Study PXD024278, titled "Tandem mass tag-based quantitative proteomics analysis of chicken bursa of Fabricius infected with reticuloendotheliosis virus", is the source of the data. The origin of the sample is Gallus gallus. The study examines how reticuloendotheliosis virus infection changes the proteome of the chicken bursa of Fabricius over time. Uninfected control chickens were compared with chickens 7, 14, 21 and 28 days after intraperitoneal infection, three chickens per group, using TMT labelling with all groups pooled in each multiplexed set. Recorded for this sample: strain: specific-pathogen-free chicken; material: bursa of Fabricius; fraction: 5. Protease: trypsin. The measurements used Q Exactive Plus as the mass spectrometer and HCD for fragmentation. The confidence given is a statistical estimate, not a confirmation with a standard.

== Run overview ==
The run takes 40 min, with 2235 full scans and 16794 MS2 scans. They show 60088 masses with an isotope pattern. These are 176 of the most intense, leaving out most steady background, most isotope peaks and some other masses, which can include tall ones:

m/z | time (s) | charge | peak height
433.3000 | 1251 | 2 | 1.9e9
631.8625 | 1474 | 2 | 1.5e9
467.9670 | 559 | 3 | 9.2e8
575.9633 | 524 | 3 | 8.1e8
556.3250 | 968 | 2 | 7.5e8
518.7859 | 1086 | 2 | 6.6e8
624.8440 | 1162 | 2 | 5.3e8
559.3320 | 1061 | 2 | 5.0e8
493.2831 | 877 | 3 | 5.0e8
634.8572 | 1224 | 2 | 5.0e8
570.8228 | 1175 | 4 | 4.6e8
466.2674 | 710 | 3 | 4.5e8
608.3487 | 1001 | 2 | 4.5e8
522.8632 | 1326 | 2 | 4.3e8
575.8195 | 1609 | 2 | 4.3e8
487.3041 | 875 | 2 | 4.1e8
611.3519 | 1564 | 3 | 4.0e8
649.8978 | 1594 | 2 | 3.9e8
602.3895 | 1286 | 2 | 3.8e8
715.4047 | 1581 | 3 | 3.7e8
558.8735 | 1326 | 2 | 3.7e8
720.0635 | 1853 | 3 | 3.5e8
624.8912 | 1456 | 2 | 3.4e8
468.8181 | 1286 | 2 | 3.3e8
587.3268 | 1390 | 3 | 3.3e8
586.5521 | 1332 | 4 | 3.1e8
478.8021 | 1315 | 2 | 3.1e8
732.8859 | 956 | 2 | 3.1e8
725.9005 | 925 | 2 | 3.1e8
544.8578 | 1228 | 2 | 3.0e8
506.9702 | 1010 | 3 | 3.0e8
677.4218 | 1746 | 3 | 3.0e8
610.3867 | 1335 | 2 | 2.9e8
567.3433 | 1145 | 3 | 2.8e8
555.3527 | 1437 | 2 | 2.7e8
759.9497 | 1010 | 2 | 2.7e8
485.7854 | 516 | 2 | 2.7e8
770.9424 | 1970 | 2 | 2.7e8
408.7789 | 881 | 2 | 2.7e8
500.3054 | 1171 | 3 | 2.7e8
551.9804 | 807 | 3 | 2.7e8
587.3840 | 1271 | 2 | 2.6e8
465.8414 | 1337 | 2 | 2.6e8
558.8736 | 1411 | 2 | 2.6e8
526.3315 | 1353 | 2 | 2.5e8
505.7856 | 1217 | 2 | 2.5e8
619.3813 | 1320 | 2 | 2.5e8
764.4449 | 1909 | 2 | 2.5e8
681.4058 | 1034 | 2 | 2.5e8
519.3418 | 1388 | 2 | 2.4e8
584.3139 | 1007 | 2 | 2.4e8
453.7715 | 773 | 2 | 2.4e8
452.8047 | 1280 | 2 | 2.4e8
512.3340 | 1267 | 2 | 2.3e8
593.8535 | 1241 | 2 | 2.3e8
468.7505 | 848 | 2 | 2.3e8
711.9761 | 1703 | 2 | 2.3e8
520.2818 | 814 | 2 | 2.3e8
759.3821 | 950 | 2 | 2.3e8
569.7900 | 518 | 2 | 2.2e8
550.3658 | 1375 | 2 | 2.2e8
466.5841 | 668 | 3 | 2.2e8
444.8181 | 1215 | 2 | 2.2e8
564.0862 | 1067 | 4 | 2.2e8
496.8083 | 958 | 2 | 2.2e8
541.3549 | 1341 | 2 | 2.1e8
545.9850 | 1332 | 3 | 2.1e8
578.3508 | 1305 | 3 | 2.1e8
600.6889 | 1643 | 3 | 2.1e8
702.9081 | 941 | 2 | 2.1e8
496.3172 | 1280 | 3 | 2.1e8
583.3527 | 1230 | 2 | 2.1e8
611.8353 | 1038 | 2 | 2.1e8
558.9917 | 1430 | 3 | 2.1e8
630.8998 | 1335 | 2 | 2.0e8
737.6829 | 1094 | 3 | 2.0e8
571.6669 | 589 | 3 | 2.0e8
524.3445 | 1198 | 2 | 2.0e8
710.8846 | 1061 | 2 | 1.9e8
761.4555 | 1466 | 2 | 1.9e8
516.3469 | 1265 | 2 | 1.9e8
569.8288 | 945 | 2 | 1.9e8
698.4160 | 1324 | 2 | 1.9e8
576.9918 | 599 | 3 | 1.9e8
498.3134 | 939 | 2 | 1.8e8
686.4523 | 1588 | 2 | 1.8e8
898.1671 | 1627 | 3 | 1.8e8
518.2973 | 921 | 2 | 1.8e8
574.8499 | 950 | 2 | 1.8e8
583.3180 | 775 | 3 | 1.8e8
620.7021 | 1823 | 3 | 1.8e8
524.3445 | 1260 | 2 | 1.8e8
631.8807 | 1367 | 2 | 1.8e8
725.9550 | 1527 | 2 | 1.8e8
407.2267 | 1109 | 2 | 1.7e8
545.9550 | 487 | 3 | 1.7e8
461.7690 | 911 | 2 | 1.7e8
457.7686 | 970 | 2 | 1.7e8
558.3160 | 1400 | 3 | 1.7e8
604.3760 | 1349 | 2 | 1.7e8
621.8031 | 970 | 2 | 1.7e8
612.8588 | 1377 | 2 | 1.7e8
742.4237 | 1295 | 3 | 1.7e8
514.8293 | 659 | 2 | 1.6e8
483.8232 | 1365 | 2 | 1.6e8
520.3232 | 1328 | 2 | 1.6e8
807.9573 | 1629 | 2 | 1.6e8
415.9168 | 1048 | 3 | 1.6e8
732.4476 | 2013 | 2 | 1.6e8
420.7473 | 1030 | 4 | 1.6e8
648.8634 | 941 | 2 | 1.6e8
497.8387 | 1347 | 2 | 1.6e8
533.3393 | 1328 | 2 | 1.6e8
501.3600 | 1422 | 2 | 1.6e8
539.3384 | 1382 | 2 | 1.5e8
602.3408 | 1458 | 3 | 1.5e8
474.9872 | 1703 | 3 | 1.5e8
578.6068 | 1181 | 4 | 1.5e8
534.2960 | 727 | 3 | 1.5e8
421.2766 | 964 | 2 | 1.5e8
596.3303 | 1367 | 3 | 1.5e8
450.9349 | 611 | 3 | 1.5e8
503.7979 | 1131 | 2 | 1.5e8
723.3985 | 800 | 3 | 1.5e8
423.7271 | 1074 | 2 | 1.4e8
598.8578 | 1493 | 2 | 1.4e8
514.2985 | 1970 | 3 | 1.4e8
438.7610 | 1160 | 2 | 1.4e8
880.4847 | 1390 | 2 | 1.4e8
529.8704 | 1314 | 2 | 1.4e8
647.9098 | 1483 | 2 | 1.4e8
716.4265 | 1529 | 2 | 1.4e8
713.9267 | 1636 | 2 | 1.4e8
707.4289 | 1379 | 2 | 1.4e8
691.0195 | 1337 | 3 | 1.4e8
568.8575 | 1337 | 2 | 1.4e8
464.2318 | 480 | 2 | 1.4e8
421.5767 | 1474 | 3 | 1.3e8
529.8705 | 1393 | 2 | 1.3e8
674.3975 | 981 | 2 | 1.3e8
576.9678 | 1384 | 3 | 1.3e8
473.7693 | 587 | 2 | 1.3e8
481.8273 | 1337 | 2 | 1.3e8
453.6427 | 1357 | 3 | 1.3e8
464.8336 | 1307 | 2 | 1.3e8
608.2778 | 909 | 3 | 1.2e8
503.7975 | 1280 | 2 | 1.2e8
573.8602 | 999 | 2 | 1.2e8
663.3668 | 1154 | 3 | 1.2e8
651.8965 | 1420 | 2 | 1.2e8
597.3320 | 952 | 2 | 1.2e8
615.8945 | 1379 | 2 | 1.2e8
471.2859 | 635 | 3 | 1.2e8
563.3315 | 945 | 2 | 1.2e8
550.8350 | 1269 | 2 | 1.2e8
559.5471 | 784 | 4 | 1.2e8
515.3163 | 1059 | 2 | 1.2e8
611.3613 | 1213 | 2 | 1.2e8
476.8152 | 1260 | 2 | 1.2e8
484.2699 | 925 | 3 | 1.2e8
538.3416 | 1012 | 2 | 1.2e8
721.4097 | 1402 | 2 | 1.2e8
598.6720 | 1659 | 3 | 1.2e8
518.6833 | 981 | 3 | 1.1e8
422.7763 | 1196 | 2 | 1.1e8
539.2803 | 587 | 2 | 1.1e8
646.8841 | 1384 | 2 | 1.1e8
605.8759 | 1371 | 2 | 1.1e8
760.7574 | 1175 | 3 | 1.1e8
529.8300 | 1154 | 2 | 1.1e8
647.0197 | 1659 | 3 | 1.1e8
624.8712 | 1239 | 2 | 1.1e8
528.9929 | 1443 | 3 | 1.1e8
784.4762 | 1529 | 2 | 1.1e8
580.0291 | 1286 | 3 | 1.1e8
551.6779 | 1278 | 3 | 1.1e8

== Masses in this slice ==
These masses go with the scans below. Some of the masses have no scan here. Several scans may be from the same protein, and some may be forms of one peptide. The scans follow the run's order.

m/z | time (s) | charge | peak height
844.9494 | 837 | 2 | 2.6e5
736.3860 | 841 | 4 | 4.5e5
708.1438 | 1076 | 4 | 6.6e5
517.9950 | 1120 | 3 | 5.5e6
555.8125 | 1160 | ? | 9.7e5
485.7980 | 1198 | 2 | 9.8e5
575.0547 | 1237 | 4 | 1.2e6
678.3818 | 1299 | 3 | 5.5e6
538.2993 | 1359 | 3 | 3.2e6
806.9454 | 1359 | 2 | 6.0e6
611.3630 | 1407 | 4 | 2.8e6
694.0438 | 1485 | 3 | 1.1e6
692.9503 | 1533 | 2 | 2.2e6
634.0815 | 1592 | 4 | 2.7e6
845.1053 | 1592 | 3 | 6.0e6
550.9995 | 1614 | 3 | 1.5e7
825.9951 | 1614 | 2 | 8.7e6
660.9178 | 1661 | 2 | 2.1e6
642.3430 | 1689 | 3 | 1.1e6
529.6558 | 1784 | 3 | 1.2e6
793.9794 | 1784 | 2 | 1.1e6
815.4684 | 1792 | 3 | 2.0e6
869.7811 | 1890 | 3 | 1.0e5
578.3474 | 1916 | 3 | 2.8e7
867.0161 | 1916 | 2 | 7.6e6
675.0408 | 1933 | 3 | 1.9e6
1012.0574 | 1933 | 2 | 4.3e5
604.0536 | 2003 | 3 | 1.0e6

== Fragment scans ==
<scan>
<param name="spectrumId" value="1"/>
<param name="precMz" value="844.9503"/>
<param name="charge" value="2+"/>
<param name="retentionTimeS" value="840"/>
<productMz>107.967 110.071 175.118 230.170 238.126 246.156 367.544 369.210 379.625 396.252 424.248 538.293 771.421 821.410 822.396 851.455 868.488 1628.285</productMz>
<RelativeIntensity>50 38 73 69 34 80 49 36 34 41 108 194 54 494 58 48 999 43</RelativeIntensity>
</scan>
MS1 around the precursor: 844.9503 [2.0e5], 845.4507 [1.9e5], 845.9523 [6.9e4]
Assignment: [TMT6plex]-GHNPADPPSVIEAR
Confidence: 90%
From: Dipeptidyl peptidase 2 (DPP7, A0A8V1AEN9)
Marked peaks: y1 at 175.12, y2 at 246.16, y8 at 868.49, b2 at 424.25, b3 at 538.29, b6 at 821.41, y8-NH3 at 851.46, a2 at 396.25, immonium H at 110.07, tag ion at 230.17

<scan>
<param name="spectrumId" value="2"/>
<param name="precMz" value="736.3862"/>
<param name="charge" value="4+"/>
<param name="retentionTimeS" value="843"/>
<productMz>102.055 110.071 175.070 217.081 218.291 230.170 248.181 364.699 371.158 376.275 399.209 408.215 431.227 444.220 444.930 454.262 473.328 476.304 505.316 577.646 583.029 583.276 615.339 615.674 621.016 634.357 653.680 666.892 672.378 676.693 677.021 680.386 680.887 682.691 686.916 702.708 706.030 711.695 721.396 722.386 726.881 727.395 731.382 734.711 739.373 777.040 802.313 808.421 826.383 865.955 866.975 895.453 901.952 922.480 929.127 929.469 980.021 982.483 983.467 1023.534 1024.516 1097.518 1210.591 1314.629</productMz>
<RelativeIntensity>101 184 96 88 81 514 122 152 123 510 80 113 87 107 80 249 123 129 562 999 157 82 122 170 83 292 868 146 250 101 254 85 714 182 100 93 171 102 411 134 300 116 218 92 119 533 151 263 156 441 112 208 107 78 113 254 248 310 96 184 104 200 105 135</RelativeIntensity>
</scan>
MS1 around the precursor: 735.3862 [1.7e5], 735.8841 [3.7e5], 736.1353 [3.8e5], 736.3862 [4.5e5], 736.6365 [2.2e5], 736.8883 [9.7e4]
Assignment: [TMT6plex]-RSEVC[Carbamidomethyl]AAK[TMT6plex]PGTDLN[Deamidated]SSSSEEK[TMT6plex] picked at isotope +2
Confidence: 90%
From: Protein scribble homolog (SCRIB, A0A8V0XTC7)
Marked peaks: y1 at 376.28, y2 at 505.32, y3 at 634.36, y4 at 721.40, y5 at 808.42, y6 at 895.45, y7 at 982.48, y8 at 1097.52, y9 at 1210.59, b5^2 at 431.23, b8^2 at 680.89, b8^3 at 454.26, b12^2 at 865.96, b12^3 at 577.65, b13^3 at 615.34, b14^2 at 980.02, b14^3 at 653.68, b15^2 at 1023.53, b15^3 at 682.69, b16^3 at 711.70, b8-NH3^2 at 672.38, precursor-H2O^4 at 731.38, int(SS) at 175.07, int(SE) at 217.08, immonium E at 102.06, tag ion at 230.17, b13^3 isotope at 615.67

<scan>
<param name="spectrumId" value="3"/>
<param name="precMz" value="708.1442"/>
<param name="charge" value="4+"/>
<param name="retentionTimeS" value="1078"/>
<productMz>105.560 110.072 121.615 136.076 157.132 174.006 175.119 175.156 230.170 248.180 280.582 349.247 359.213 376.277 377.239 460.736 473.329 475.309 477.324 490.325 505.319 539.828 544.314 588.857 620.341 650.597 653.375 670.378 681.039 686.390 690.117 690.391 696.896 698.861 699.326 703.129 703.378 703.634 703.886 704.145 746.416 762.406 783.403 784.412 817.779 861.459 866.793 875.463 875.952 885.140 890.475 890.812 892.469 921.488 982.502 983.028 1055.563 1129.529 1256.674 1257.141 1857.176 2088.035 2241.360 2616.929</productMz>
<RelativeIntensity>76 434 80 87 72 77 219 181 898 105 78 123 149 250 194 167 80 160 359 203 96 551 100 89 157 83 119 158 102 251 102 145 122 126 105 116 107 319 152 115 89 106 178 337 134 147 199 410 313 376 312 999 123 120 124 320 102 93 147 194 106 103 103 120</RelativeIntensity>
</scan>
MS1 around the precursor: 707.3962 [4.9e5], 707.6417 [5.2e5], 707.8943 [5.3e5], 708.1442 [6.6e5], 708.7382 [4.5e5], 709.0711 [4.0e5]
Assignment: [TMT6plex]-FLAEEK[TMT6plex]ESNQDEK[TMT6plex]DTK[TMT6plex] picked at isotope +2
Confidence: 95%
From: E3 ubiquitin-protein ligase (DTX3L, A0A8V0ZF21)
Marked peaks: y1 at 376.28, y2 at 477.32, y4^2 at 475.31, y5^2 at 539.83, y11^3 at 670.38, y15^3 at 817.78, b1 at 377.24, b2 at 490.33, b6^2 at 588.86, b7^2 at 653.38, b8^2 at 696.90, b11^2 at 875.46, b14^3 at 784.41, a1 at 349.25, precursor-NH3^4 at 703.38, tag ion at 230.17, precursor-NH3^4 isotope at 703.63, precursor-NH3^4 2nd isotope at 703.89

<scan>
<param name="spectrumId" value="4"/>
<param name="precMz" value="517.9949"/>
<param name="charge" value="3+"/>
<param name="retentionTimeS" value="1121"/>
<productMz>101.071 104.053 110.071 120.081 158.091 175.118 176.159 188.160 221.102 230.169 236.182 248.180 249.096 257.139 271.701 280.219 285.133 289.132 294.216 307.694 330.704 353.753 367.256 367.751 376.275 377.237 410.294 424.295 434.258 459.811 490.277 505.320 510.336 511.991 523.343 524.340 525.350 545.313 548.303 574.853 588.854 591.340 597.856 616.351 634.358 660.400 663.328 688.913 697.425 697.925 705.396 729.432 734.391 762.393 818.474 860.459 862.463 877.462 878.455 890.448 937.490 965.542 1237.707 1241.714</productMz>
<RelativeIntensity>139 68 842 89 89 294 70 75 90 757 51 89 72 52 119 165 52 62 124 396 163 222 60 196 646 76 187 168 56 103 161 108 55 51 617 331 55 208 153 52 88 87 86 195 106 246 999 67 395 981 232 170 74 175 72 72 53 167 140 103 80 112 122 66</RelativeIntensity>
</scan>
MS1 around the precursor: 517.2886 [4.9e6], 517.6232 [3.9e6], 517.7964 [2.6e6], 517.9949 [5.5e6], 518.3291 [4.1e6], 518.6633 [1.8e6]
Assignment: [TMT6plex]-K[TMT6plex]FLAEEK[TMT6plex]
Confidence: 99%
From: E3 ubiquitin-protein ligase (DTX3L, A0A8V0ZF21)
Marked peaks: y1 at 376.28, y2 at 505.32, y3 at 634.36, y4 at 705.40, y5 at 818.47, y6 at 965.54, b1^2 at 294.22, b2^2 at 367.75, b3^2 at 424.30, b4^2 at 459.81, b5^2 at 524.34, b6^2 at 588.85, y3-H2O at 616.35, precursor-H2O^3 at 511.99, immonium F at 120.08, tag ion at 230.17
Apparently also in the isolation window: [TMT6plex]-FGNDVQHFK[TMT6plex] [z=3] - b2 at 434.26, y2 at 523.34, b3 at 548.30, y3 at 660.40, b4 at 663.33, b5 at 762.39

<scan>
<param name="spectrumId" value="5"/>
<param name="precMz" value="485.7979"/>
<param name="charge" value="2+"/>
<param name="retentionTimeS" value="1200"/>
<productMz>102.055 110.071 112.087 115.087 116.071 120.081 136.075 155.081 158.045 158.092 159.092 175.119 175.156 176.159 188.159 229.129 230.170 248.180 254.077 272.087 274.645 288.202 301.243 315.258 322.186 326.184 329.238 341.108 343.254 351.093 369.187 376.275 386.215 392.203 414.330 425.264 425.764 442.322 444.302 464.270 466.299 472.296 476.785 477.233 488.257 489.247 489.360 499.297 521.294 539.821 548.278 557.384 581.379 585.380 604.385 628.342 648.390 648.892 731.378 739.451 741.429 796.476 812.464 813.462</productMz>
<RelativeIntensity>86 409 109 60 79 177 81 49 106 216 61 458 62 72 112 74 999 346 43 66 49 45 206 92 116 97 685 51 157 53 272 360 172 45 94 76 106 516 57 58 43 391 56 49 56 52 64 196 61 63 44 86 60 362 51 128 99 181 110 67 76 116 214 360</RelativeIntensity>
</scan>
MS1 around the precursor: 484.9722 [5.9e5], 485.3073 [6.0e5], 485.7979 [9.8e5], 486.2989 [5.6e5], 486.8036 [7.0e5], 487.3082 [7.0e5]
Assignment: [TMT6plex]-LELPGGR
Confidence: 95%
From: IKAROS family zinc finger 4 (IKZF4, A0A8V1A493)
Marked peaks: y1 at 175.12, y4 at 386.22, y5 at 499.30, y6 at 628.34, b1 at 343.25, b2 at 472.30, b3 at 585.38, b5 at 739.45, b6 at 796.48, y1-NH3 at 158.09, y4-NH3 at 369.19, a1 at 315.26, a2 at 444.30, a3 at 557.38, immonium E at 102.06, immonium R-NH3 at 112.09, tag ion at 230.17

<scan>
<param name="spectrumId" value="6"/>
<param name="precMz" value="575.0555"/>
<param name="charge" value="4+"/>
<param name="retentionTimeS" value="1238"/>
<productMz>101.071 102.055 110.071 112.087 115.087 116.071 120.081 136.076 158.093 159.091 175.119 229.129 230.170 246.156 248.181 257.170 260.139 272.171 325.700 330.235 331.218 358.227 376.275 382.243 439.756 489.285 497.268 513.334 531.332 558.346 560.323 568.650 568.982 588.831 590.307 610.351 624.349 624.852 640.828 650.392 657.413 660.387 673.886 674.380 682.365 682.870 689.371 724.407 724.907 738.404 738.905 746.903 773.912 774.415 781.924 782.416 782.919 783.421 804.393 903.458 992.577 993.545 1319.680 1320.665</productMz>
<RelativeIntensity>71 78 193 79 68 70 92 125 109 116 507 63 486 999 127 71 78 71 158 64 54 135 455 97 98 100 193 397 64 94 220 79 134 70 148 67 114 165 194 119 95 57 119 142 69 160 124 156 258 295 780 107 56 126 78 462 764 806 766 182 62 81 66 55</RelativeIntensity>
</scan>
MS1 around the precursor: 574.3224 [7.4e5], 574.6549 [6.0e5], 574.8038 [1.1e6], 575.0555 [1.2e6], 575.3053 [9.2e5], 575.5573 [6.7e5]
Assignment: [TMT6plex]-TTGAEDVITWN[Deamidated]DIHHK[TMT6plex] picked at isotope +1
Confidence: 90%
From: E3 ubiquitin-protein ligase (DTX3L, A0A8V0ZF21)
Marked peaks: y1 at 376.28, y2 at 513.33, y2^2 at 257.17, y3 at 650.39, y3^2 at 325.70, y4^2 at 382.24, y5^2 at 439.76, y6^2 at 497.27, y7^2 at 590.31, y8^2 at 640.83, y10^2 at 746.90, b1 at 331.22, b3 at 489.29, b4 at 560.32, b5 at 689.37, b6 at 804.39, b7 at 903.46, y10-NH3^2 at 738.40, immonium E at 102.06, immonium H at 110.07, immonium W at 159.09, tag ion at 230.17, y10-NH3^2 isotope at 738.91

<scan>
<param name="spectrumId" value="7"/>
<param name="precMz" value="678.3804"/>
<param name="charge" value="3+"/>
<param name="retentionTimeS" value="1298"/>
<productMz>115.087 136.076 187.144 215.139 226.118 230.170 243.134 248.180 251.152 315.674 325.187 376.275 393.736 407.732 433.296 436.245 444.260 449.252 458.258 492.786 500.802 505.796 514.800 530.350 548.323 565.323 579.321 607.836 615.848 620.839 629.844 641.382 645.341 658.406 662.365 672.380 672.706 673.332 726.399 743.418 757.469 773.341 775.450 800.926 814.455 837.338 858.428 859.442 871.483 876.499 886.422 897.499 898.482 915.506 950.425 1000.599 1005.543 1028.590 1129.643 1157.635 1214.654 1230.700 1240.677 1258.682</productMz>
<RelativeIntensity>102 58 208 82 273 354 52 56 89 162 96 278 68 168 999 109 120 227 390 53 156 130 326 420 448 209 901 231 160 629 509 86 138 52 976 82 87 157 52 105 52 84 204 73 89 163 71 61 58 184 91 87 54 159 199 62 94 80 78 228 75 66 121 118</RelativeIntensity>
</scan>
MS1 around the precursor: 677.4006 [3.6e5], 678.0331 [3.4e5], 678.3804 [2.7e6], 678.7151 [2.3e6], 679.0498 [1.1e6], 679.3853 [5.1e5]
Assignment: [TMT6plex]-RDEIATLETINN[Deamidated]GK[TMT6plex]
Confidence: 99%
From: Aldehyde dehydrogenase 9 family member A1 (ALDH9A1, A0A8V0Y9P9)
Marked peaks: y1 at 376.28, y2 at 433.30, y3 at 548.32, y4 at 662.37, y5 at 775.45, y6 at 876.50, y7 at 1005.54, b2^2 at 251.15, b3^2 at 315.67, b4 at 743.42, b5 at 814.46, b5^2 at 407.73, b6 at 915.51, b6^2 at 458.26, b7 at 1028.59, b7^2 at 514.80, b8 at 1157.64, b8^2 at 579.32, b9 at 1258.68, b9^2 at 629.84, b12^2 at 800.93, y4-NH3 at 645.34, b4-NH3 at 726.40, b6-H2O at 897.50, b6-NH3 at 898.48, b6-H2O^2 at 449.25, b7-H2O^2 at 505.80, b9-H2O at 1240.68, b9-H2O^2 at 620.84, a7 at 1000.60, a8 at 1129.64, precursor-H2O^3 at 672.38, precursor-NH3^3 at 672.71, int(TL-CO) at 187.14, int(TL) at 215.14, int(EI) at 243.13, tag ion at 230.17

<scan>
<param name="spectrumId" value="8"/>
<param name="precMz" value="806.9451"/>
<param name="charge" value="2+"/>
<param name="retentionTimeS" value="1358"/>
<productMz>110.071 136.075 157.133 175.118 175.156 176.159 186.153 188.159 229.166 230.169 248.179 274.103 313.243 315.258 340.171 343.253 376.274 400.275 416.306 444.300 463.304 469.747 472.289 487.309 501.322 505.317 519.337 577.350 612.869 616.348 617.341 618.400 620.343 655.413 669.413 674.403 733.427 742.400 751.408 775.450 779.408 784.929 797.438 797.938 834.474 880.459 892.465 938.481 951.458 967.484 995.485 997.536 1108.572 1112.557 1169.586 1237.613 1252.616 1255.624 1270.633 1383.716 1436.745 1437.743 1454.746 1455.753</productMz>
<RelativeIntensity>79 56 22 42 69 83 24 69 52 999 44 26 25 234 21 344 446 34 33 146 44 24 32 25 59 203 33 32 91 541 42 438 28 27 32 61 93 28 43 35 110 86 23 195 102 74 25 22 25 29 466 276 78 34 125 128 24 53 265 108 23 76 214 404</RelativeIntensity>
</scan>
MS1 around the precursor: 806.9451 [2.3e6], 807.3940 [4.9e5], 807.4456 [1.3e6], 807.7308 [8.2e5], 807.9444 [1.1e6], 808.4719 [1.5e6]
Assignment: [TMT6plex]-LTGDYTDIEK[TMT6plex]
Confidence: 99%
From: E3 ubiquitin-protein ligase (DTX3L, A0A8V0ZF21)
Marked peaks: y1 at 376.27, y2 at 505.32, y3 at 618.40, y4 at 733.43, y5 at 834.47, y6 at 997.54, y7 at 1112.56, y8 at 1169.59, y9 at 1270.63, b1 at 343.25, b2 at 444.30, b3 at 501.32, b4 at 616.35, b5 at 779.41, b6 at 880.46, b7 at 995.49, b8 at 1108.57, b9 at 1237.61, y2-H2O at 487.31, y9-H2O at 1252.62, a1 at 315.26, a2 at 416.31, a7 at 967.48, precursor-H2O^2 at 797.94, int(TGD) at 274.10, immonium Y at 136.08, tag ion at 230.17

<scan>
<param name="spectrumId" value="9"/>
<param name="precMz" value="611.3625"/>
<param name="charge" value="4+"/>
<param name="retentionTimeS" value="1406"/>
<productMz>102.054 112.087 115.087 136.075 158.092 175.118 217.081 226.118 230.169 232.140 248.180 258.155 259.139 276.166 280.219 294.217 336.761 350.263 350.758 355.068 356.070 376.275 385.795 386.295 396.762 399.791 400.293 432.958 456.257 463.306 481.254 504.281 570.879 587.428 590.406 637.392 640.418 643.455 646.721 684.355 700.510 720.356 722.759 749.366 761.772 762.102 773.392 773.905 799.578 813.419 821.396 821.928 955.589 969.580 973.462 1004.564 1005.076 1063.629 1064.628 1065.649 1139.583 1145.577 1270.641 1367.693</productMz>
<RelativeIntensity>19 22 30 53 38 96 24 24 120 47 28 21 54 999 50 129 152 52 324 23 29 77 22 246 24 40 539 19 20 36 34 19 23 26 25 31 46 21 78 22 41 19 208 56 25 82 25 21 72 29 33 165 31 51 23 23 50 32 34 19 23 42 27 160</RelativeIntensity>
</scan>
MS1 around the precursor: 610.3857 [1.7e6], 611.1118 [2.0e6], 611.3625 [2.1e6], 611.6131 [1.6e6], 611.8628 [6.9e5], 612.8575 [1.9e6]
Assignment: [TMT6plex]-K[TMT6plex]LVPPFRPQVTSEIDTR picked at isotope +1
Confidence: 99%
From: non-specific serine/threonine protein kinase (LOC101750560, A0A8V0Y2F4)
Marked peaks: y1 at 175.12, y2 at 276.17, y4 at 504.28, y6 at 720.36, y7 at 821.40, y10 at 1145.58, y14^2 at 821.93, b1 at 587.43, b1^2 at 294.22, b2 at 700.51, b2^2 at 350.76, b3 at 799.58, b3^2 at 400.29, b6^2 at 570.88, b7^3 at 432.96, b13^2 at 969.58, b13^3 at 646.72, b15^3 at 722.76, y1-NH3 at 158.09, y2-H2O at 258.16, y2-NH3 at 259.14, y14-NH3^2 at 813.42, b7-NH3^2 at 640.42, int(SE) at 217.08, int(PQ) at 226.12, immonium E at 102.05, immonium R-NH3 at 112.09, tag ion at 230.17

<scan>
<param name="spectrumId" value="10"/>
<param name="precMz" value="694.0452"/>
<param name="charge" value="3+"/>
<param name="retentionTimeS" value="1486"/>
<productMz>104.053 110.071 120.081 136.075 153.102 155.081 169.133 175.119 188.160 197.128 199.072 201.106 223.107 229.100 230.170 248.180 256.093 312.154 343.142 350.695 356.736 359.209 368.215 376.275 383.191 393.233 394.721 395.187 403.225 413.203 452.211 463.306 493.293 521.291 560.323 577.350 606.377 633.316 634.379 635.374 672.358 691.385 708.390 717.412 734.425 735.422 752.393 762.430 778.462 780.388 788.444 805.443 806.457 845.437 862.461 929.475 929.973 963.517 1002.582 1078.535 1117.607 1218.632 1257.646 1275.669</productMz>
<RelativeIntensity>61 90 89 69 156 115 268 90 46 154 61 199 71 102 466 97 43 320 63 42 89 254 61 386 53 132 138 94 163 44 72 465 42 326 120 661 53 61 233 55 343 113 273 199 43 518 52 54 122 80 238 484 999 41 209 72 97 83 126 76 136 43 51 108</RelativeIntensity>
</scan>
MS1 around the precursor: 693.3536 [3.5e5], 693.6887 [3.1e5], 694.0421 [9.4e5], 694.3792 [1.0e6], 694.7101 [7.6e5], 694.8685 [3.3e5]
Assignment: [TMT6plex]-YQLTAPVDTGPMNSK[TMT6plex]
Confidence: 99%
From: Exportin-5 (XPO5, F1NBL6)
Marked peaks: y1 at 376.28, y2 at 463.31, y3 at 577.35, y4 at 708.39, y5 at 805.44, y5^2 at 403.23, y6 at 862.46, y7 at 963.52, y8 at 1078.54, b1 at 393.23, b2 at 521.29, b3 at 634.38, b4 at 735.42, b5 at 806.46, b7 at 1002.58, b8 at 1117.61, b10 at 1275.67, y3-NH3 at 560.32, y6-NH3 at 845.44, b4-H2O at 717.41, b5-H2O at 788.44, a2 at 493.29, a3 at 606.38, a5 at 778.46, int(GP) at 155.08, int(PV-CO) at 169.13, int(PV) at 197.13, int(PM-CO) at 201.11, int(PM) at 229.10, int(PVD) at 312.15, int(PMN) at 343.14, int(APVD) at 383.19, int(PVDT) at 413.20, immonium M at 104.05, immonium Y at 136.08, tag ion at 230.17

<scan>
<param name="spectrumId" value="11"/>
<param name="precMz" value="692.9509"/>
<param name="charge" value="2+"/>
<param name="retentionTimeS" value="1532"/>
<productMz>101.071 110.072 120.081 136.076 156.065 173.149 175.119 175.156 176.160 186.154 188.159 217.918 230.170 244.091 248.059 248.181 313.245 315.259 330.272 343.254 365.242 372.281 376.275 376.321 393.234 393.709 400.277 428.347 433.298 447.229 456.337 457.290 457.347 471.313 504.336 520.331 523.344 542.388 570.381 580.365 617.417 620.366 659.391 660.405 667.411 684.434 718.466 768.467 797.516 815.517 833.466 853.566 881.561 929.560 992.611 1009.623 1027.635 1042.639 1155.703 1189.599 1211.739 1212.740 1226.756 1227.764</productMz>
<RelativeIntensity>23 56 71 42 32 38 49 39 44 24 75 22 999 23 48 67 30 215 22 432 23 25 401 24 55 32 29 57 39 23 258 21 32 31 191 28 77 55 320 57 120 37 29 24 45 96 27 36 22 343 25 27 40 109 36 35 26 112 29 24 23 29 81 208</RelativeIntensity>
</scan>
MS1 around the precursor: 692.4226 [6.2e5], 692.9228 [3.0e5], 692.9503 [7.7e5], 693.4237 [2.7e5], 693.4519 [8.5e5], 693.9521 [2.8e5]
Assignment: [TMT6plex]-LLNPTLQK[TMT6plex]
Confidence: 99%
From: Exportin-5 (XPO5, F1NBL6)
Marked peaks: y1 at 376.28, y2 at 504.34, y3 at 617.42, y4 at 718.47, y5 at 815.52, y6 at 929.56, y7 at 1042.64, b1 at 343.25, b2 at 456.34, b3 at 570.38, b6 at 881.56, b7 at 1009.62, a1 at 315.26, a2 at 428.35, a3 at 542.39, a6 at 853.57, precursor-NH3^2 at 684.43, immonium Q at 101.07, tag ion at 230.17

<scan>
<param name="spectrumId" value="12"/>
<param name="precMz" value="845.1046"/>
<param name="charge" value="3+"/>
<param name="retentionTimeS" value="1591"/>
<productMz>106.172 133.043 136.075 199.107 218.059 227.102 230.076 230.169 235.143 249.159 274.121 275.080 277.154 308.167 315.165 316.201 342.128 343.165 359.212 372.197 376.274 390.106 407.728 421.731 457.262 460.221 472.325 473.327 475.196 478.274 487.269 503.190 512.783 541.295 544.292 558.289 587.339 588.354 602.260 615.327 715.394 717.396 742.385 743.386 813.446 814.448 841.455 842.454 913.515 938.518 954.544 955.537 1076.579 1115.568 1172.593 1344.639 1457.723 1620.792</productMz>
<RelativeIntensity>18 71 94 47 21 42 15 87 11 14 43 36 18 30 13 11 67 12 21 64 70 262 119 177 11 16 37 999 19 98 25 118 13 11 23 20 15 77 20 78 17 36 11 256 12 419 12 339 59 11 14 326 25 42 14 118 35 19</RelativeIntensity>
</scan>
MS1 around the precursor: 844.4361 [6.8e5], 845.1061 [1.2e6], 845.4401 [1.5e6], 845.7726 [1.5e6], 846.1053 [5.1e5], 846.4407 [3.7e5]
Assignment: [TMT6plex]-EQGAQVLC[Carbamidomethyl]GGDLYVPEDPK[TMT6plex]
Confidence: 99%
From: Aldehyde dehydrogenase 9 family member A1 (ALDH9A1, A0A8V0Y9P9)
Marked peaks: y1 at 376.27, y2 at 473.33, y3 at 588.35, y4 at 717.40, y5 at 814.45, y5^2 at 407.73, y6 at 913.52, y6^2 at 457.26, y7 at 1076.58, b1 at 359.21, b2 at 487.27, b3 at 544.29, b4 at 615.33, b5 at 743.39, b6 at 842.45, b7 at 955.54, b8 at 1115.57, b9 at 1172.59, b11 at 1344.64, b12 at 1457.72, b13 at 1620.79, b7-NH3 at 938.52, a5 at 715.39, int(PE-CO) at 199.11, int(C[Carbamidomethyl]G) at 218.06, int(PE) at 227.10, int(GGD) at 230.08, int(LY-CO) at 249.16, int(LC[Carbamidomethyl]) at 274.12, int(C[Carbamidomethyl]GG) at 275.08, int(LY) at 277.15, int(PED) at 342.13, int(C[Carbamidomethyl]GGD) at 390.11, immonium C(cam) at 133.04, immonium Y at 136.08, tag ion at 230.17

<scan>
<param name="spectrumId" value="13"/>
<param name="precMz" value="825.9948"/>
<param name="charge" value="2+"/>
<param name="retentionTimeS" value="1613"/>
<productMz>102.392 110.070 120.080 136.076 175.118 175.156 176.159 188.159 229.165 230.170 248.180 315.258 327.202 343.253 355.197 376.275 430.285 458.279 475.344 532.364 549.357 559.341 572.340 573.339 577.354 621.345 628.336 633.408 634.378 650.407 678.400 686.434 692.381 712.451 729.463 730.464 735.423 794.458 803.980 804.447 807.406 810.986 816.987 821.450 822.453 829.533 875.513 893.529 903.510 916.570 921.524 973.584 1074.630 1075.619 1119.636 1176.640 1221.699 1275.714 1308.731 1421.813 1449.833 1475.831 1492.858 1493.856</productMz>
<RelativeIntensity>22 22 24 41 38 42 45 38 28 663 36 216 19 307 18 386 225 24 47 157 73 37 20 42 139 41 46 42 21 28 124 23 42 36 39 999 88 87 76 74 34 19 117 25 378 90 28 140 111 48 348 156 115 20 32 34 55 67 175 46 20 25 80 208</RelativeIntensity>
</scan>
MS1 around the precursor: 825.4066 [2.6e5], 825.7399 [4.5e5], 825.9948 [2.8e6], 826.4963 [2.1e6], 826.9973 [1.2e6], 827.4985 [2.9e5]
Assignment: [TMT6plex]-ISFTGSVPTGVK[TMT6plex]
Confidence: 99%
From: Aldehyde dehydrogenase 9 family member A1 (ALDH9A1, A0A8V0Y9P9)
Marked peaks: y1 at 376.28, y2 at 475.34, y3 at 532.36, y4 at 633.41, y5 at 730.46, y6 at 829.53, y7 at 916.57, y8 at 973.58, y9 at 1074.63, y10 at 1221.70, y11 at 1308.73, b1 at 343.25, b2 at 430.29, b3 at 577.35, b4 at 678.40, b5 at 735.42, b6 at 822.45, b7 at 921.52, b10 at 1176.64, b11 at 1275.71, y5-H2O at 712.45, b3-H2O at 559.34, b6-H2O at 804.45, b7-H2O at 903.51, a1 at 315.26, a3 at 549.36, a4 at 650.41, a6 at 794.46, a7 at 893.53, precursor-H2O^2 at 816.99, int(VPTG) at 355.20, immonium F at 120.08, tag ion at 230.17

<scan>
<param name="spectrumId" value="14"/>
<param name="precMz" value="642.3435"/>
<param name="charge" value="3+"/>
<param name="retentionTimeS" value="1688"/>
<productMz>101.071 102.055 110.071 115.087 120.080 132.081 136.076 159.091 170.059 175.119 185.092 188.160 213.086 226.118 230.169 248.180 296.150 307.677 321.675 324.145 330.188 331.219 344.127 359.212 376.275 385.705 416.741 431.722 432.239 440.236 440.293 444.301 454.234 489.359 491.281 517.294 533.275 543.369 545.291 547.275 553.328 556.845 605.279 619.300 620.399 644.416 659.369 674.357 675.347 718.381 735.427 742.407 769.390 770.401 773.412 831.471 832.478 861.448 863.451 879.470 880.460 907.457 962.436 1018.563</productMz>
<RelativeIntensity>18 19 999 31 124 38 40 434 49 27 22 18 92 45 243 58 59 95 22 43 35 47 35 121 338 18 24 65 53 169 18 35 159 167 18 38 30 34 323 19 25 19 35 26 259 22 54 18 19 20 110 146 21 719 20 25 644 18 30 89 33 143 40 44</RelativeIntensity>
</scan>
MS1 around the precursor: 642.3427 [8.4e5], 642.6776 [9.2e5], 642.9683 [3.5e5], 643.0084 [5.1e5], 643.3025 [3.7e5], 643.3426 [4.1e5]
Assignment: [TMT6plex]-EWPQHWPDMLK[TMT6plex]
Confidence: 99%
From: Exportin-5 (XPO5, F1NBL6)
Marked peaks: y1 at 376.28, y2 at 489.36, y3 at 620.40, y4 at 735.43, y5 at 832.48, y5^2 at 416.74, y6 at 1018.56, b1 at 359.21, b2 at 545.29, b4 at 770.40, b5 at 907.46, b5^2 at 454.23, b6^2 at 547.28, a1 at 331.22, a2 at 517.29, a4 at 742.41, a5 at 879.47, int(PD-CO) at 185.09, int(PD) at 213.09, int(PQ) at 226.12, int(HW-CO) at 296.15, int(HW) at 324.15, int(PDM) at 344.13, immonium Q at 101.07, immonium E at 102.06, immonium H at 110.07, immonium W at 159.09, tag ion at 230.17

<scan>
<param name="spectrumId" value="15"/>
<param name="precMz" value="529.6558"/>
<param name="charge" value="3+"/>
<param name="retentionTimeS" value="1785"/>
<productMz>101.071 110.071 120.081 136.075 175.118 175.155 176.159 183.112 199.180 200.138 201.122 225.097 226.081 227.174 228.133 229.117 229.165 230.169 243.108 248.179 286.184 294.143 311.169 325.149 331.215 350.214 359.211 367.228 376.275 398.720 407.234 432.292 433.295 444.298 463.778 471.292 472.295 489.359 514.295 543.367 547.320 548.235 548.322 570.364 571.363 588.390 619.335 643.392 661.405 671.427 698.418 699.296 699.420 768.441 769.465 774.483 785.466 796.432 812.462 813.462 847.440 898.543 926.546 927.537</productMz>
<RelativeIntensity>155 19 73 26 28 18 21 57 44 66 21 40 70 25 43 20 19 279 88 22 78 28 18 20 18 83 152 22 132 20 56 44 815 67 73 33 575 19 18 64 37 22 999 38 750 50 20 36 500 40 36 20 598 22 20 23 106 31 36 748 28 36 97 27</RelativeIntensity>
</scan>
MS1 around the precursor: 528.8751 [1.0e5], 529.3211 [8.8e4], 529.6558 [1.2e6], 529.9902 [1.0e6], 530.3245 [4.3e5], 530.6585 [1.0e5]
Assignment: [TMT6plex]-ELVQNLLDGK[TMT6plex]
Confidence: 99%
From: TATA-box binding protein associated factor 4 (TAF4, E1BXA9)
Marked peaks: y1 at 376.28, y2 at 433.30, y3 at 548.32, y4 at 661.41, y5 at 774.48, b1 at 359.21, b2 at 472.30, b3 at 571.36, b4 at 699.42, b5 at 813.46, b6 at 926.55, y4-H2O at 643.39, b5-NH3 at 796.43, a1 at 331.22, a2 at 444.30, a3 at 543.37, a4 at 671.43, a5 at 785.47, int(LL-CO) at 199.18, int(VQ-CO) at 200.14, int(LD-CO) at 201.12, int(LL) at 227.17, int(VQ) at 228.13, int(LD) at 229.12, int(QN) at 243.11, immonium Q at 101.07, tag ion at 230.17

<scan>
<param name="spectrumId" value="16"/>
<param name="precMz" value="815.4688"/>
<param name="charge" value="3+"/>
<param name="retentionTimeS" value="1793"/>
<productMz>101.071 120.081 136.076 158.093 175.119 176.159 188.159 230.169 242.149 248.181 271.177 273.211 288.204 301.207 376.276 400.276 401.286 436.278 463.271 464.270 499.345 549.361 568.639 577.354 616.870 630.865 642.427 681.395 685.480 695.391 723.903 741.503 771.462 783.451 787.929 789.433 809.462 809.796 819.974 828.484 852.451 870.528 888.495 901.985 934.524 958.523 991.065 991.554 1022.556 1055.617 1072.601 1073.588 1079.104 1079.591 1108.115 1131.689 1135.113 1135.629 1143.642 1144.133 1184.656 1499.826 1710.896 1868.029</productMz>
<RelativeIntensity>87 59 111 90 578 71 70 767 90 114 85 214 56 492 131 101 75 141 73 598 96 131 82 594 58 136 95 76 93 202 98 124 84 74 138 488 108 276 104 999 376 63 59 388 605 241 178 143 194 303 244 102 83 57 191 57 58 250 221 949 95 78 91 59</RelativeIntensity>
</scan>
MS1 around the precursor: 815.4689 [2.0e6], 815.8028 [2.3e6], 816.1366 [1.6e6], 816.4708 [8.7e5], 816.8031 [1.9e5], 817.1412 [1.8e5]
Assignment: [TMT6plex]-AYLPDNK[TMT6plex]EGQEVLQLLR
Confidence: 99%
From: E3 ubiquitin-protein ligase (DTX3L, A0A8V0ZF21)
Marked peaks: y1 at 175.12, y2 at 288.20, y3 at 401.29, y5 at 642.43, y6 at 741.50, y9 at 1055.62, y10 at 1184.66, y11^2 at 771.46, y12^2 at 828.48, y14 at 1868.03, y14^2 at 934.52, y15^2 at 991.07, y16^2 at 1072.60, b1 at 301.21, b2 at 464.27, b3 at 577.35, b5 at 789.43, b7^2 at 630.87, b8^2 at 695.39, b9^2 at 723.90, b10^2 at 787.93, b11^2 at 852.45, b12^2 at 901.99, b13^2 at 958.52, b14^2 at 1022.56, b15^2 at 1079.10, y1-NH3 at 158.09, y2-NH3 at 271.18, y12-NH3^2 at 819.97, a1 at 273.21, a2 at 436.28, a3 at 549.36, precursor-H2O^3 at 809.46, precursor-NH3^3 at 809.80, int(LQ) at 242.15, immonium Q at 101.07, immonium Y at 136.08, tag ion at 230.17

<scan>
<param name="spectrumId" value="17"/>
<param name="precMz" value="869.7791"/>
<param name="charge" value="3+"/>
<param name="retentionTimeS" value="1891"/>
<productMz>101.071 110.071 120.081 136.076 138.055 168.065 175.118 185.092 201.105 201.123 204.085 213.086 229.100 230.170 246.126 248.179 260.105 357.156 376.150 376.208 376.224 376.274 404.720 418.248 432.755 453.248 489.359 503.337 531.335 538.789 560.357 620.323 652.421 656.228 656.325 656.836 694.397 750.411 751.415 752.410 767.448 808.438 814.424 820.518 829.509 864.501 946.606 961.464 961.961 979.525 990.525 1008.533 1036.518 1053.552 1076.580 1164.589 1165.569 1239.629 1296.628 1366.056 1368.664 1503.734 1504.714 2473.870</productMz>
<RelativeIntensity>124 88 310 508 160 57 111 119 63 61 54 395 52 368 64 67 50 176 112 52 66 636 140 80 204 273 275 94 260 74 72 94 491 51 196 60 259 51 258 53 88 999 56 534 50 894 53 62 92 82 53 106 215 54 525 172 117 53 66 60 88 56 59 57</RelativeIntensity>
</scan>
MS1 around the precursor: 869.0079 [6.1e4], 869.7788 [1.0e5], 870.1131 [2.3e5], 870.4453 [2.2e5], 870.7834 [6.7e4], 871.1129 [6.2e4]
Assignment: [TMT6plex]-TSIYGGPMQFGYPDPDYLK[TMT6plex]
Confidence: 99%
From: E3 ubiquitin-protein ligase (DTX3L, A0A8V0ZF21)
Marked peaks: y1 at 376.27, y2 at 489.36, y3 at 652.42, y4 at 767.45, y5 at 864.50, y5^2 at 432.76, y6 at 979.53, y7 at 1076.58, y7^2 at 538.79, y8 at 1239.63, y8^2 at 620.32, b2 at 418.25, b3 at 531.34, b4 at 694.40, b5 at 751.42, b6 at 808.44, b9 at 1164.59, b11 at 1368.66, a3 at 503.34, int(PD-CO) at 185.09, int(PM-CO) at 201.11, int(SI) at 201.12, int(PD) at 213.09, int(PM) at 229.10, int(MQ) at 260.11, int(PMQ) at 357.16, int(YPD) at 376.15, immonium Q at 101.07, immonium F at 120.08, immonium Y at 136.08, tag ion at 230.17

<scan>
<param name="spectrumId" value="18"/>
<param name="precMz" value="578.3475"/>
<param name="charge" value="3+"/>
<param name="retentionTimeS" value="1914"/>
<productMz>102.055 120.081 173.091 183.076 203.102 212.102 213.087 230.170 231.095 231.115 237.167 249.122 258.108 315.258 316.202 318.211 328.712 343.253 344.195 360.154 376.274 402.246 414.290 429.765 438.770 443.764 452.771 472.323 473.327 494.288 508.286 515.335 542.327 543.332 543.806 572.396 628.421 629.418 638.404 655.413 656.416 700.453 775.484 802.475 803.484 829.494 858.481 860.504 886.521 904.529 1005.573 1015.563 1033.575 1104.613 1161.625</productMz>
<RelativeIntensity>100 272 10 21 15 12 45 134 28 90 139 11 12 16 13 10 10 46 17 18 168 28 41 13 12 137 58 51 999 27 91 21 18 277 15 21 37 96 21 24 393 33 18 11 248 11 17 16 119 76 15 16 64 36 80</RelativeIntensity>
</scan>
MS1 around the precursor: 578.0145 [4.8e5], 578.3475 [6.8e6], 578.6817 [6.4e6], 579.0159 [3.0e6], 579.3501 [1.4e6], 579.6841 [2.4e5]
Assignment: [TMT6plex]-LAEIFTEAGVPK[TMT6plex]
Confidence: 99%
From: Aldehyde dehydrogenase 9 family member A1 (ALDH9A1, A0A8V0Y9P9)
Marked peaks: y1 at 376.27, y2 at 473.33, y2^2 at 237.17, y3 at 572.40, y4 at 629.42, y5 at 700.45, y6 at 829.49, b1 at 343.25, b2 at 414.29, b3 at 543.33, b4 at 656.42, b5 at 803.48, b6 at 904.53, b7 at 1033.58, b8 at 1104.61, b9 at 1161.63, b4-H2O at 638.40, b6-H2O at 886.52, b7-H2O at 1015.56, a1 at 315.26, a3 at 515.34, a4 at 628.42, a5 at 775.48, a7 at 1005.57, int(TE-CO) at 203.10, int(TE-H2O) at 213.09, int(TE) at 231.10, int(FT) at 249.12, int(EAG) at 258.11, immonium E at 102.06, immonium F at 120.08, tag ion at 230.17

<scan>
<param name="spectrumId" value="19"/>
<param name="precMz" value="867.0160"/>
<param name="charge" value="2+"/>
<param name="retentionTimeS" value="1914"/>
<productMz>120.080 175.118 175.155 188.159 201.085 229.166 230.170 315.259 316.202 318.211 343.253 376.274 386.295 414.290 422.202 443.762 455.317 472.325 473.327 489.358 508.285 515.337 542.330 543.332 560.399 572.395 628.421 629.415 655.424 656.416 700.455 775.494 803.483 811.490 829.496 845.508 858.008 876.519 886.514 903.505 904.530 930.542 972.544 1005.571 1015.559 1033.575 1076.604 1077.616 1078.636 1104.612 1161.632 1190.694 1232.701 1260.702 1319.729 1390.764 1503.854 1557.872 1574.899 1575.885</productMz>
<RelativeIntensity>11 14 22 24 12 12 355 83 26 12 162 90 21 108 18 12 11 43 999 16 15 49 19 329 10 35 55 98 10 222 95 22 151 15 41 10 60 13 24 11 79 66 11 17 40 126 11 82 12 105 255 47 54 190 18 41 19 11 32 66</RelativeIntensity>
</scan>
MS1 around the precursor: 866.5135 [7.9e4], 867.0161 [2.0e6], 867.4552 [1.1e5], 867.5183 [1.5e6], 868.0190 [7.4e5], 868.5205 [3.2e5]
Same neutral mass as scan 18, at another charge and at about the same time. Recurring here: scan 18's b8, b9, y1, y2, y3, y4, y5 and y6.
Assignment: [TMT6plex]-LAEIFTEAGVPK[TMT6plex]
Confidence: 99%
From: Aldehyde dehydrogenase 9 family member A1 (ALDH9A1, A0A8V0Y9P9)
Marked peaks: y1 at 376.27, y2 at 473.33, y3 at 572.40, y4 at 629.42, y5 at 700.46, y6 at 829.50, y7 at 930.54, y8 at 1077.62, y9 at 1190.69, y10 at 1319.73, y11 at 1390.76, b1 at 343.25, b2 at 414.29, b3 at 543.33, b4 at 656.42, b5 at 803.48, b6 at 904.53, b7 at 1033.58, b8 at 1104.61, b9 at 1161.63, b10 at 1260.70, y2-H2O at 455.32, y6-H2O at 811.49, b6-H2O at 886.51, b7-H2O at 1015.56, a1 at 315.26, a2 at 386.30, a3 at 515.34, a4 at 628.42, a5 at 775.49, a10 at 1232.70, precursor-H2O^2 at 858.01, int(AE) at 201.09, immonium F at 120.08, tag ion at 230.17

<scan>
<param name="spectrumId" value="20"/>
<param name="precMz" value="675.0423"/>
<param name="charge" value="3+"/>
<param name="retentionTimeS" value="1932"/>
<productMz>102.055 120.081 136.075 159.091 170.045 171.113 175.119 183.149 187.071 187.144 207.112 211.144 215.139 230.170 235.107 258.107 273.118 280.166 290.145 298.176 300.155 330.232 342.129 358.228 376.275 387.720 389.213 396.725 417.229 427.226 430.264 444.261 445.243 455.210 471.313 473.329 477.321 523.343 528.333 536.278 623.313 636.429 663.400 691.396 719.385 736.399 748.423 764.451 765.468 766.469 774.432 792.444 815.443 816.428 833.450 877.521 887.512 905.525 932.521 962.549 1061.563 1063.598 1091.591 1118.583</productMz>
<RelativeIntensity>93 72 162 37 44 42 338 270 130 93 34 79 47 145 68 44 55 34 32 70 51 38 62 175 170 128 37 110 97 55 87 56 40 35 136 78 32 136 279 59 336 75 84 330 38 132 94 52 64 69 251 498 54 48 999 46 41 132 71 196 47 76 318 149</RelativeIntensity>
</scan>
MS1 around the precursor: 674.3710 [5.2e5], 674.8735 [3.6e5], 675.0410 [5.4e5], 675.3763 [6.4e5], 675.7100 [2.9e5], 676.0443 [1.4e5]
Assignment: [TMT6plex]-QLGYTIGEVPISFVDR
Confidence: 99%
From: Dolichol-phosphate mannosyltransferase subunit 1 (DPM1, E1C4N5)
Marked peaks: y1 at 175.12, y2 at 290.15, y3 at 389.21, y4 at 536.28, y5 at 623.31, y6 at 736.40, y7 at 833.45, y7^2 at 417.23, y8 at 932.52, y9 at 1061.56, y10 at 1118.58, b1 at 358.23, b2 at 471.31, b3 at 528.33, b4 at 691.40, b5 at 792.44, b6 at 905.53, b7 at 962.55, b8 at 1091.59, y2-NH3 at 273.12, y7-H2O at 815.44, y7-NH3 at 816.43, b5-H2O at 774.43, b6-H2O at 887.51, a1 at 330.23, a4 at 663.40, a5 at 764.45, a8 at 1063.60, int(LG) at 171.11, int(PI-CO) at 183.15, int(GE) at 187.07, int(TI-CO) at 187.14, int(SF-CO) at 207.11, int(PI) at 211.14, int(TI) at 215.14, int(SF) at 235.11, int(PIS-H2O) at 280.17, int(PIS) at 298.18, int(IGE) at 300.16, int(PISF) at 445.24, immonium E at 102.06, immonium F at 120.08, immonium Y at 136.08, tag ion at 230.17

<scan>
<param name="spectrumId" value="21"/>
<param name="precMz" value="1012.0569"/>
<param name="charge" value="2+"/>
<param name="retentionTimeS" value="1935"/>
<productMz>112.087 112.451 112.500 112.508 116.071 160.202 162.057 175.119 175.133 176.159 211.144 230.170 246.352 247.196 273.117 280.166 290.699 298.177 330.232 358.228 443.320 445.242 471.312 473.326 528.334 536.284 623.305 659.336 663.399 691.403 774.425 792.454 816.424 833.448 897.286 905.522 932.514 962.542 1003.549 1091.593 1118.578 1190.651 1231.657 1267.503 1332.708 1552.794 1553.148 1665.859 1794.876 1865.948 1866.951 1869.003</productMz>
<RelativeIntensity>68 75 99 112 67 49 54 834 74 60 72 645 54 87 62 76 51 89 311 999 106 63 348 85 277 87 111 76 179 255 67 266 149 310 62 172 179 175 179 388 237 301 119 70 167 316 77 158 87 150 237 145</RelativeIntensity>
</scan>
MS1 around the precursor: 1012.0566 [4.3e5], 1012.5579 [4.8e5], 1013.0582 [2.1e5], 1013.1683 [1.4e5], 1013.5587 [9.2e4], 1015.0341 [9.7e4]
The same neutral mass as scan 20, at another charge and at about the same time. Shared peaks include that scan's b7, b8, y1, y4, y5, y7, y8 and y10.
Assignment: [TMT6plex]-QLGYTIGEVPISFVDR
Confidence: 99%
From: Dolichol-phosphate mannosyltransferase subunit 1 (DPM1, E1C4N5)
Marked peaks: y1 at 175.12, y4 at 536.28, y5 at 623.31, y7 at 833.45, y8 at 932.51, y10 at 1118.58, y11 at 1231.66, y12 at 1332.71, y14 at 1552.79, y15 at 1665.86, b1 at 358.23, b2 at 471.31, b3 at 528.33, b4 at 691.40, b5 at 792.45, b6 at 905.52, b7 at 962.54, b8 at 1091.59, b9 at 1190.65, y2-NH3 at 273.12, y7-NH3 at 816.42, b5-H2O at 774.43, a1 at 330.23, a2 at 443.32, a4 at 663.40, precursor-NH3^2 at 1003.55, int(PI) at 211.14, int(PIS-H2O) at 280.17, int(PIS) at 298.18, int(PISF) at 445.24, int(PISFVD) at 659.34, immonium R-NH3 at 112.09, tag ion at 230.17

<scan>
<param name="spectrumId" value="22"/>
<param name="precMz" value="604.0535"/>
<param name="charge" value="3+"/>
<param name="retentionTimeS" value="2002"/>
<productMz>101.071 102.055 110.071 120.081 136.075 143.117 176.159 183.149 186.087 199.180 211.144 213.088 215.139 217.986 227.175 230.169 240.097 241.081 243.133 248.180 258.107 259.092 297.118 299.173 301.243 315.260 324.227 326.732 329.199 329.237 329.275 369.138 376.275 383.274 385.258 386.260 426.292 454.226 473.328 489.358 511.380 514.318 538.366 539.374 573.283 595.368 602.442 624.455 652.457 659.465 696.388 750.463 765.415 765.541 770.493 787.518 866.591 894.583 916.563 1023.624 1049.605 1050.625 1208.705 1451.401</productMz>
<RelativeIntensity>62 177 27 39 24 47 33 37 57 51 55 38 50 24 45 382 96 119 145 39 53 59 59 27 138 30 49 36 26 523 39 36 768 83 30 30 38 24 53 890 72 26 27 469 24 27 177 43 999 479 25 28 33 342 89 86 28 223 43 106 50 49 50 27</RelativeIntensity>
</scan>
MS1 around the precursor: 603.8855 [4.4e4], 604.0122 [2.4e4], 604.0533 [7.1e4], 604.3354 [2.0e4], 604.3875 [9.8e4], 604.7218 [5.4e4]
Assignment: [TMT6plex]-VPILLEEQGIIK[TMT6plex]
Confidence: 99%
From: CTP synthase 2 (CTPS2, Q5F3Z1)
Marked peaks: y1 at 376.28, y2 at 489.36, y3 at 602.44, y4 at 659.47, y5 at 787.52, y6 at 916.56, b1 at 329.24, b2 at 426.29, b3 at 539.37, b4 at 652.46, b5 at 765.54, b6 at 894.58, b7 at 1023.62, b9 at 1208.71, y5-NH3 at 770.49, a1 at 301.24, a3 at 511.38, a6 at 866.59, int(PI-CO) at 183.15, int(QG) at 186.09, int(IL-CO) at 199.18, int(PI) at 211.14, int(LE-CO) at 215.14, int(IL) at 227.18, int(EQ-H2O) at 240.10, int(EE-H2O) at 241.08, int(LE) at 243.13, int(EQ) at 258.11, int(EE) at 259.09, int(PIL) at 324.23, immonium Q at 101.07, immonium E at 102.06, tag ion at 230.17

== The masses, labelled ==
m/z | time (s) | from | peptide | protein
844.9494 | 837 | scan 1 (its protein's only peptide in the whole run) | [TMT6plex]-GHNPADPPSVIEAR | DPP7 (rests on one peptide)
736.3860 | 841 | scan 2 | [TMT6plex]-RSEVC[Carbamidomethyl]AAK[TMT6plex]PGTDLN[Deamidated]SSSSEEK[TMT6plex] picked at isotope +2 | SCRIB
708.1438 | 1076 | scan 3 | [TMT6plex]-FLAEEK[TMT6plex]ESNQDEK[TMT6plex]DTK[TMT6plex] picked at isotope +2 | DTX3L
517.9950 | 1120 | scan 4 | [TMT6plex]-K[TMT6plex]FLAEEK[TMT6plex] | DTX3L
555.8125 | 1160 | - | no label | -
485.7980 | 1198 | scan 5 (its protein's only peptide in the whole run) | [TMT6plex]-LELPGGR | IKZF4 (rests on one peptide)
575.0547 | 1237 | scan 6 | [TMT6plex]-TTGAEDVITWN[Deamidated]DIHHK[TMT6plex] picked at isotope +1 | DTX3L
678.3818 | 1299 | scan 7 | [TMT6plex]-RDEIATLETINN[Deamidated]GK[TMT6plex] | ALDH9A1
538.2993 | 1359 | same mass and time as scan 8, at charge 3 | [TMT6plex]-LTGDYTDIEK[TMT6plex] | DTX3L
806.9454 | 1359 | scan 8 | [TMT6plex]-LTGDYTDIEK[TMT6plex] | DTX3L
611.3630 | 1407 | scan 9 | [TMT6plex]-K[TMT6plex]LVPPFRPQVTSEIDTR picked at isotope +1 | non-specific serine/threonine protein kinase (A0A8V0Y2F4)
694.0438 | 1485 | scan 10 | [TMT6plex]-YQLTAPVDTGPMNSK[TMT6plex] | XPO5
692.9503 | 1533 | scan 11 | [TMT6plex]-LLNPTLQK[TMT6plex] | XPO5
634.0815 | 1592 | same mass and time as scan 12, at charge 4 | [TMT6plex]-EQGAQVLC[Carbamidomethyl]GGDLYVPEDPK[TMT6plex] | ALDH9A1
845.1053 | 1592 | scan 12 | [TMT6plex]-EQGAQVLC[Carbamidomethyl]GGDLYVPEDPK[TMT6plex] | ALDH9A1
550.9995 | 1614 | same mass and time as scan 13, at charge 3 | [TMT6plex]-ISFTGSVPTGVK[TMT6plex] | ALDH9A1
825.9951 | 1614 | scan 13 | [TMT6plex]-ISFTGSVPTGVK[TMT6plex] | ALDH9A1
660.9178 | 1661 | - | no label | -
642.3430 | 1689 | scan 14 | [TMT6plex]-EWPQHWPDMLK[TMT6plex] | XPO5
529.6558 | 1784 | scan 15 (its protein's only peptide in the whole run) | [TMT6plex]-ELVQNLLDGK[TMT6plex] | TAF4 (rests on one peptide)
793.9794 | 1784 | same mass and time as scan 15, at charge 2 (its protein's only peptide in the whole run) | [TMT6plex]-ELVQNLLDGK[TMT6plex] | TAF4 (rests on one peptide)
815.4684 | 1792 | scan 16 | [TMT6plex]-AYLPDNK[TMT6plex]EGQEVLQLLR | DTX3L
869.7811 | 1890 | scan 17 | [TMT6plex]-TSIYGGPMQFGYPDPDYLK[TMT6plex] | DTX3L
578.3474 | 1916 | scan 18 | [TMT6plex]-LAEIFTEAGVPK[TMT6plex] | ALDH9A1
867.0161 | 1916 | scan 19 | [TMT6plex]-LAEIFTEAGVPK[TMT6plex] | ALDH9A1
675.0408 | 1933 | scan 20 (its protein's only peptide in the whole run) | [TMT6plex]-QLGYTIGEVPISFVDR | DPM1 (rests on one peptide)
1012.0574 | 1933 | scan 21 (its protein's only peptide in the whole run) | [TMT6plex]-QLGYTIGEVPISFVDR | DPM1 (rests on one peptide)
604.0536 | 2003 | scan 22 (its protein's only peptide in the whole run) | [TMT6plex]-VPILLEEQGIIK[TMT6plex] | CTPS2 (rests on one peptide)

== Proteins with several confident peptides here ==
- Scans 3, 4, 6, 8, 16 and 17: 6 peptides of E3 ubiquitin-protein ligase (DTX3L, A0A8V0ZF21). These scans cover residues 174-183, 344-360, 659-675 and 691-725 of its 737 residues.
- Scans 7, 12, 13, 18 and 19: 4 peptides of Aldehyde dehydrogenase 9 family member A1 (ALDH9A1, A0A8V0Y9P9). These scans cover residues 173-186, 277-288, 313-324 and 433-451 of its 569 residues.
- Scans 10, 11 and 14: 3 peptides of Exportin-5 (XPO5, F1NBL6). These scans cover residues 127-137, 468-482 and 1133-1140 of its 1206 residues.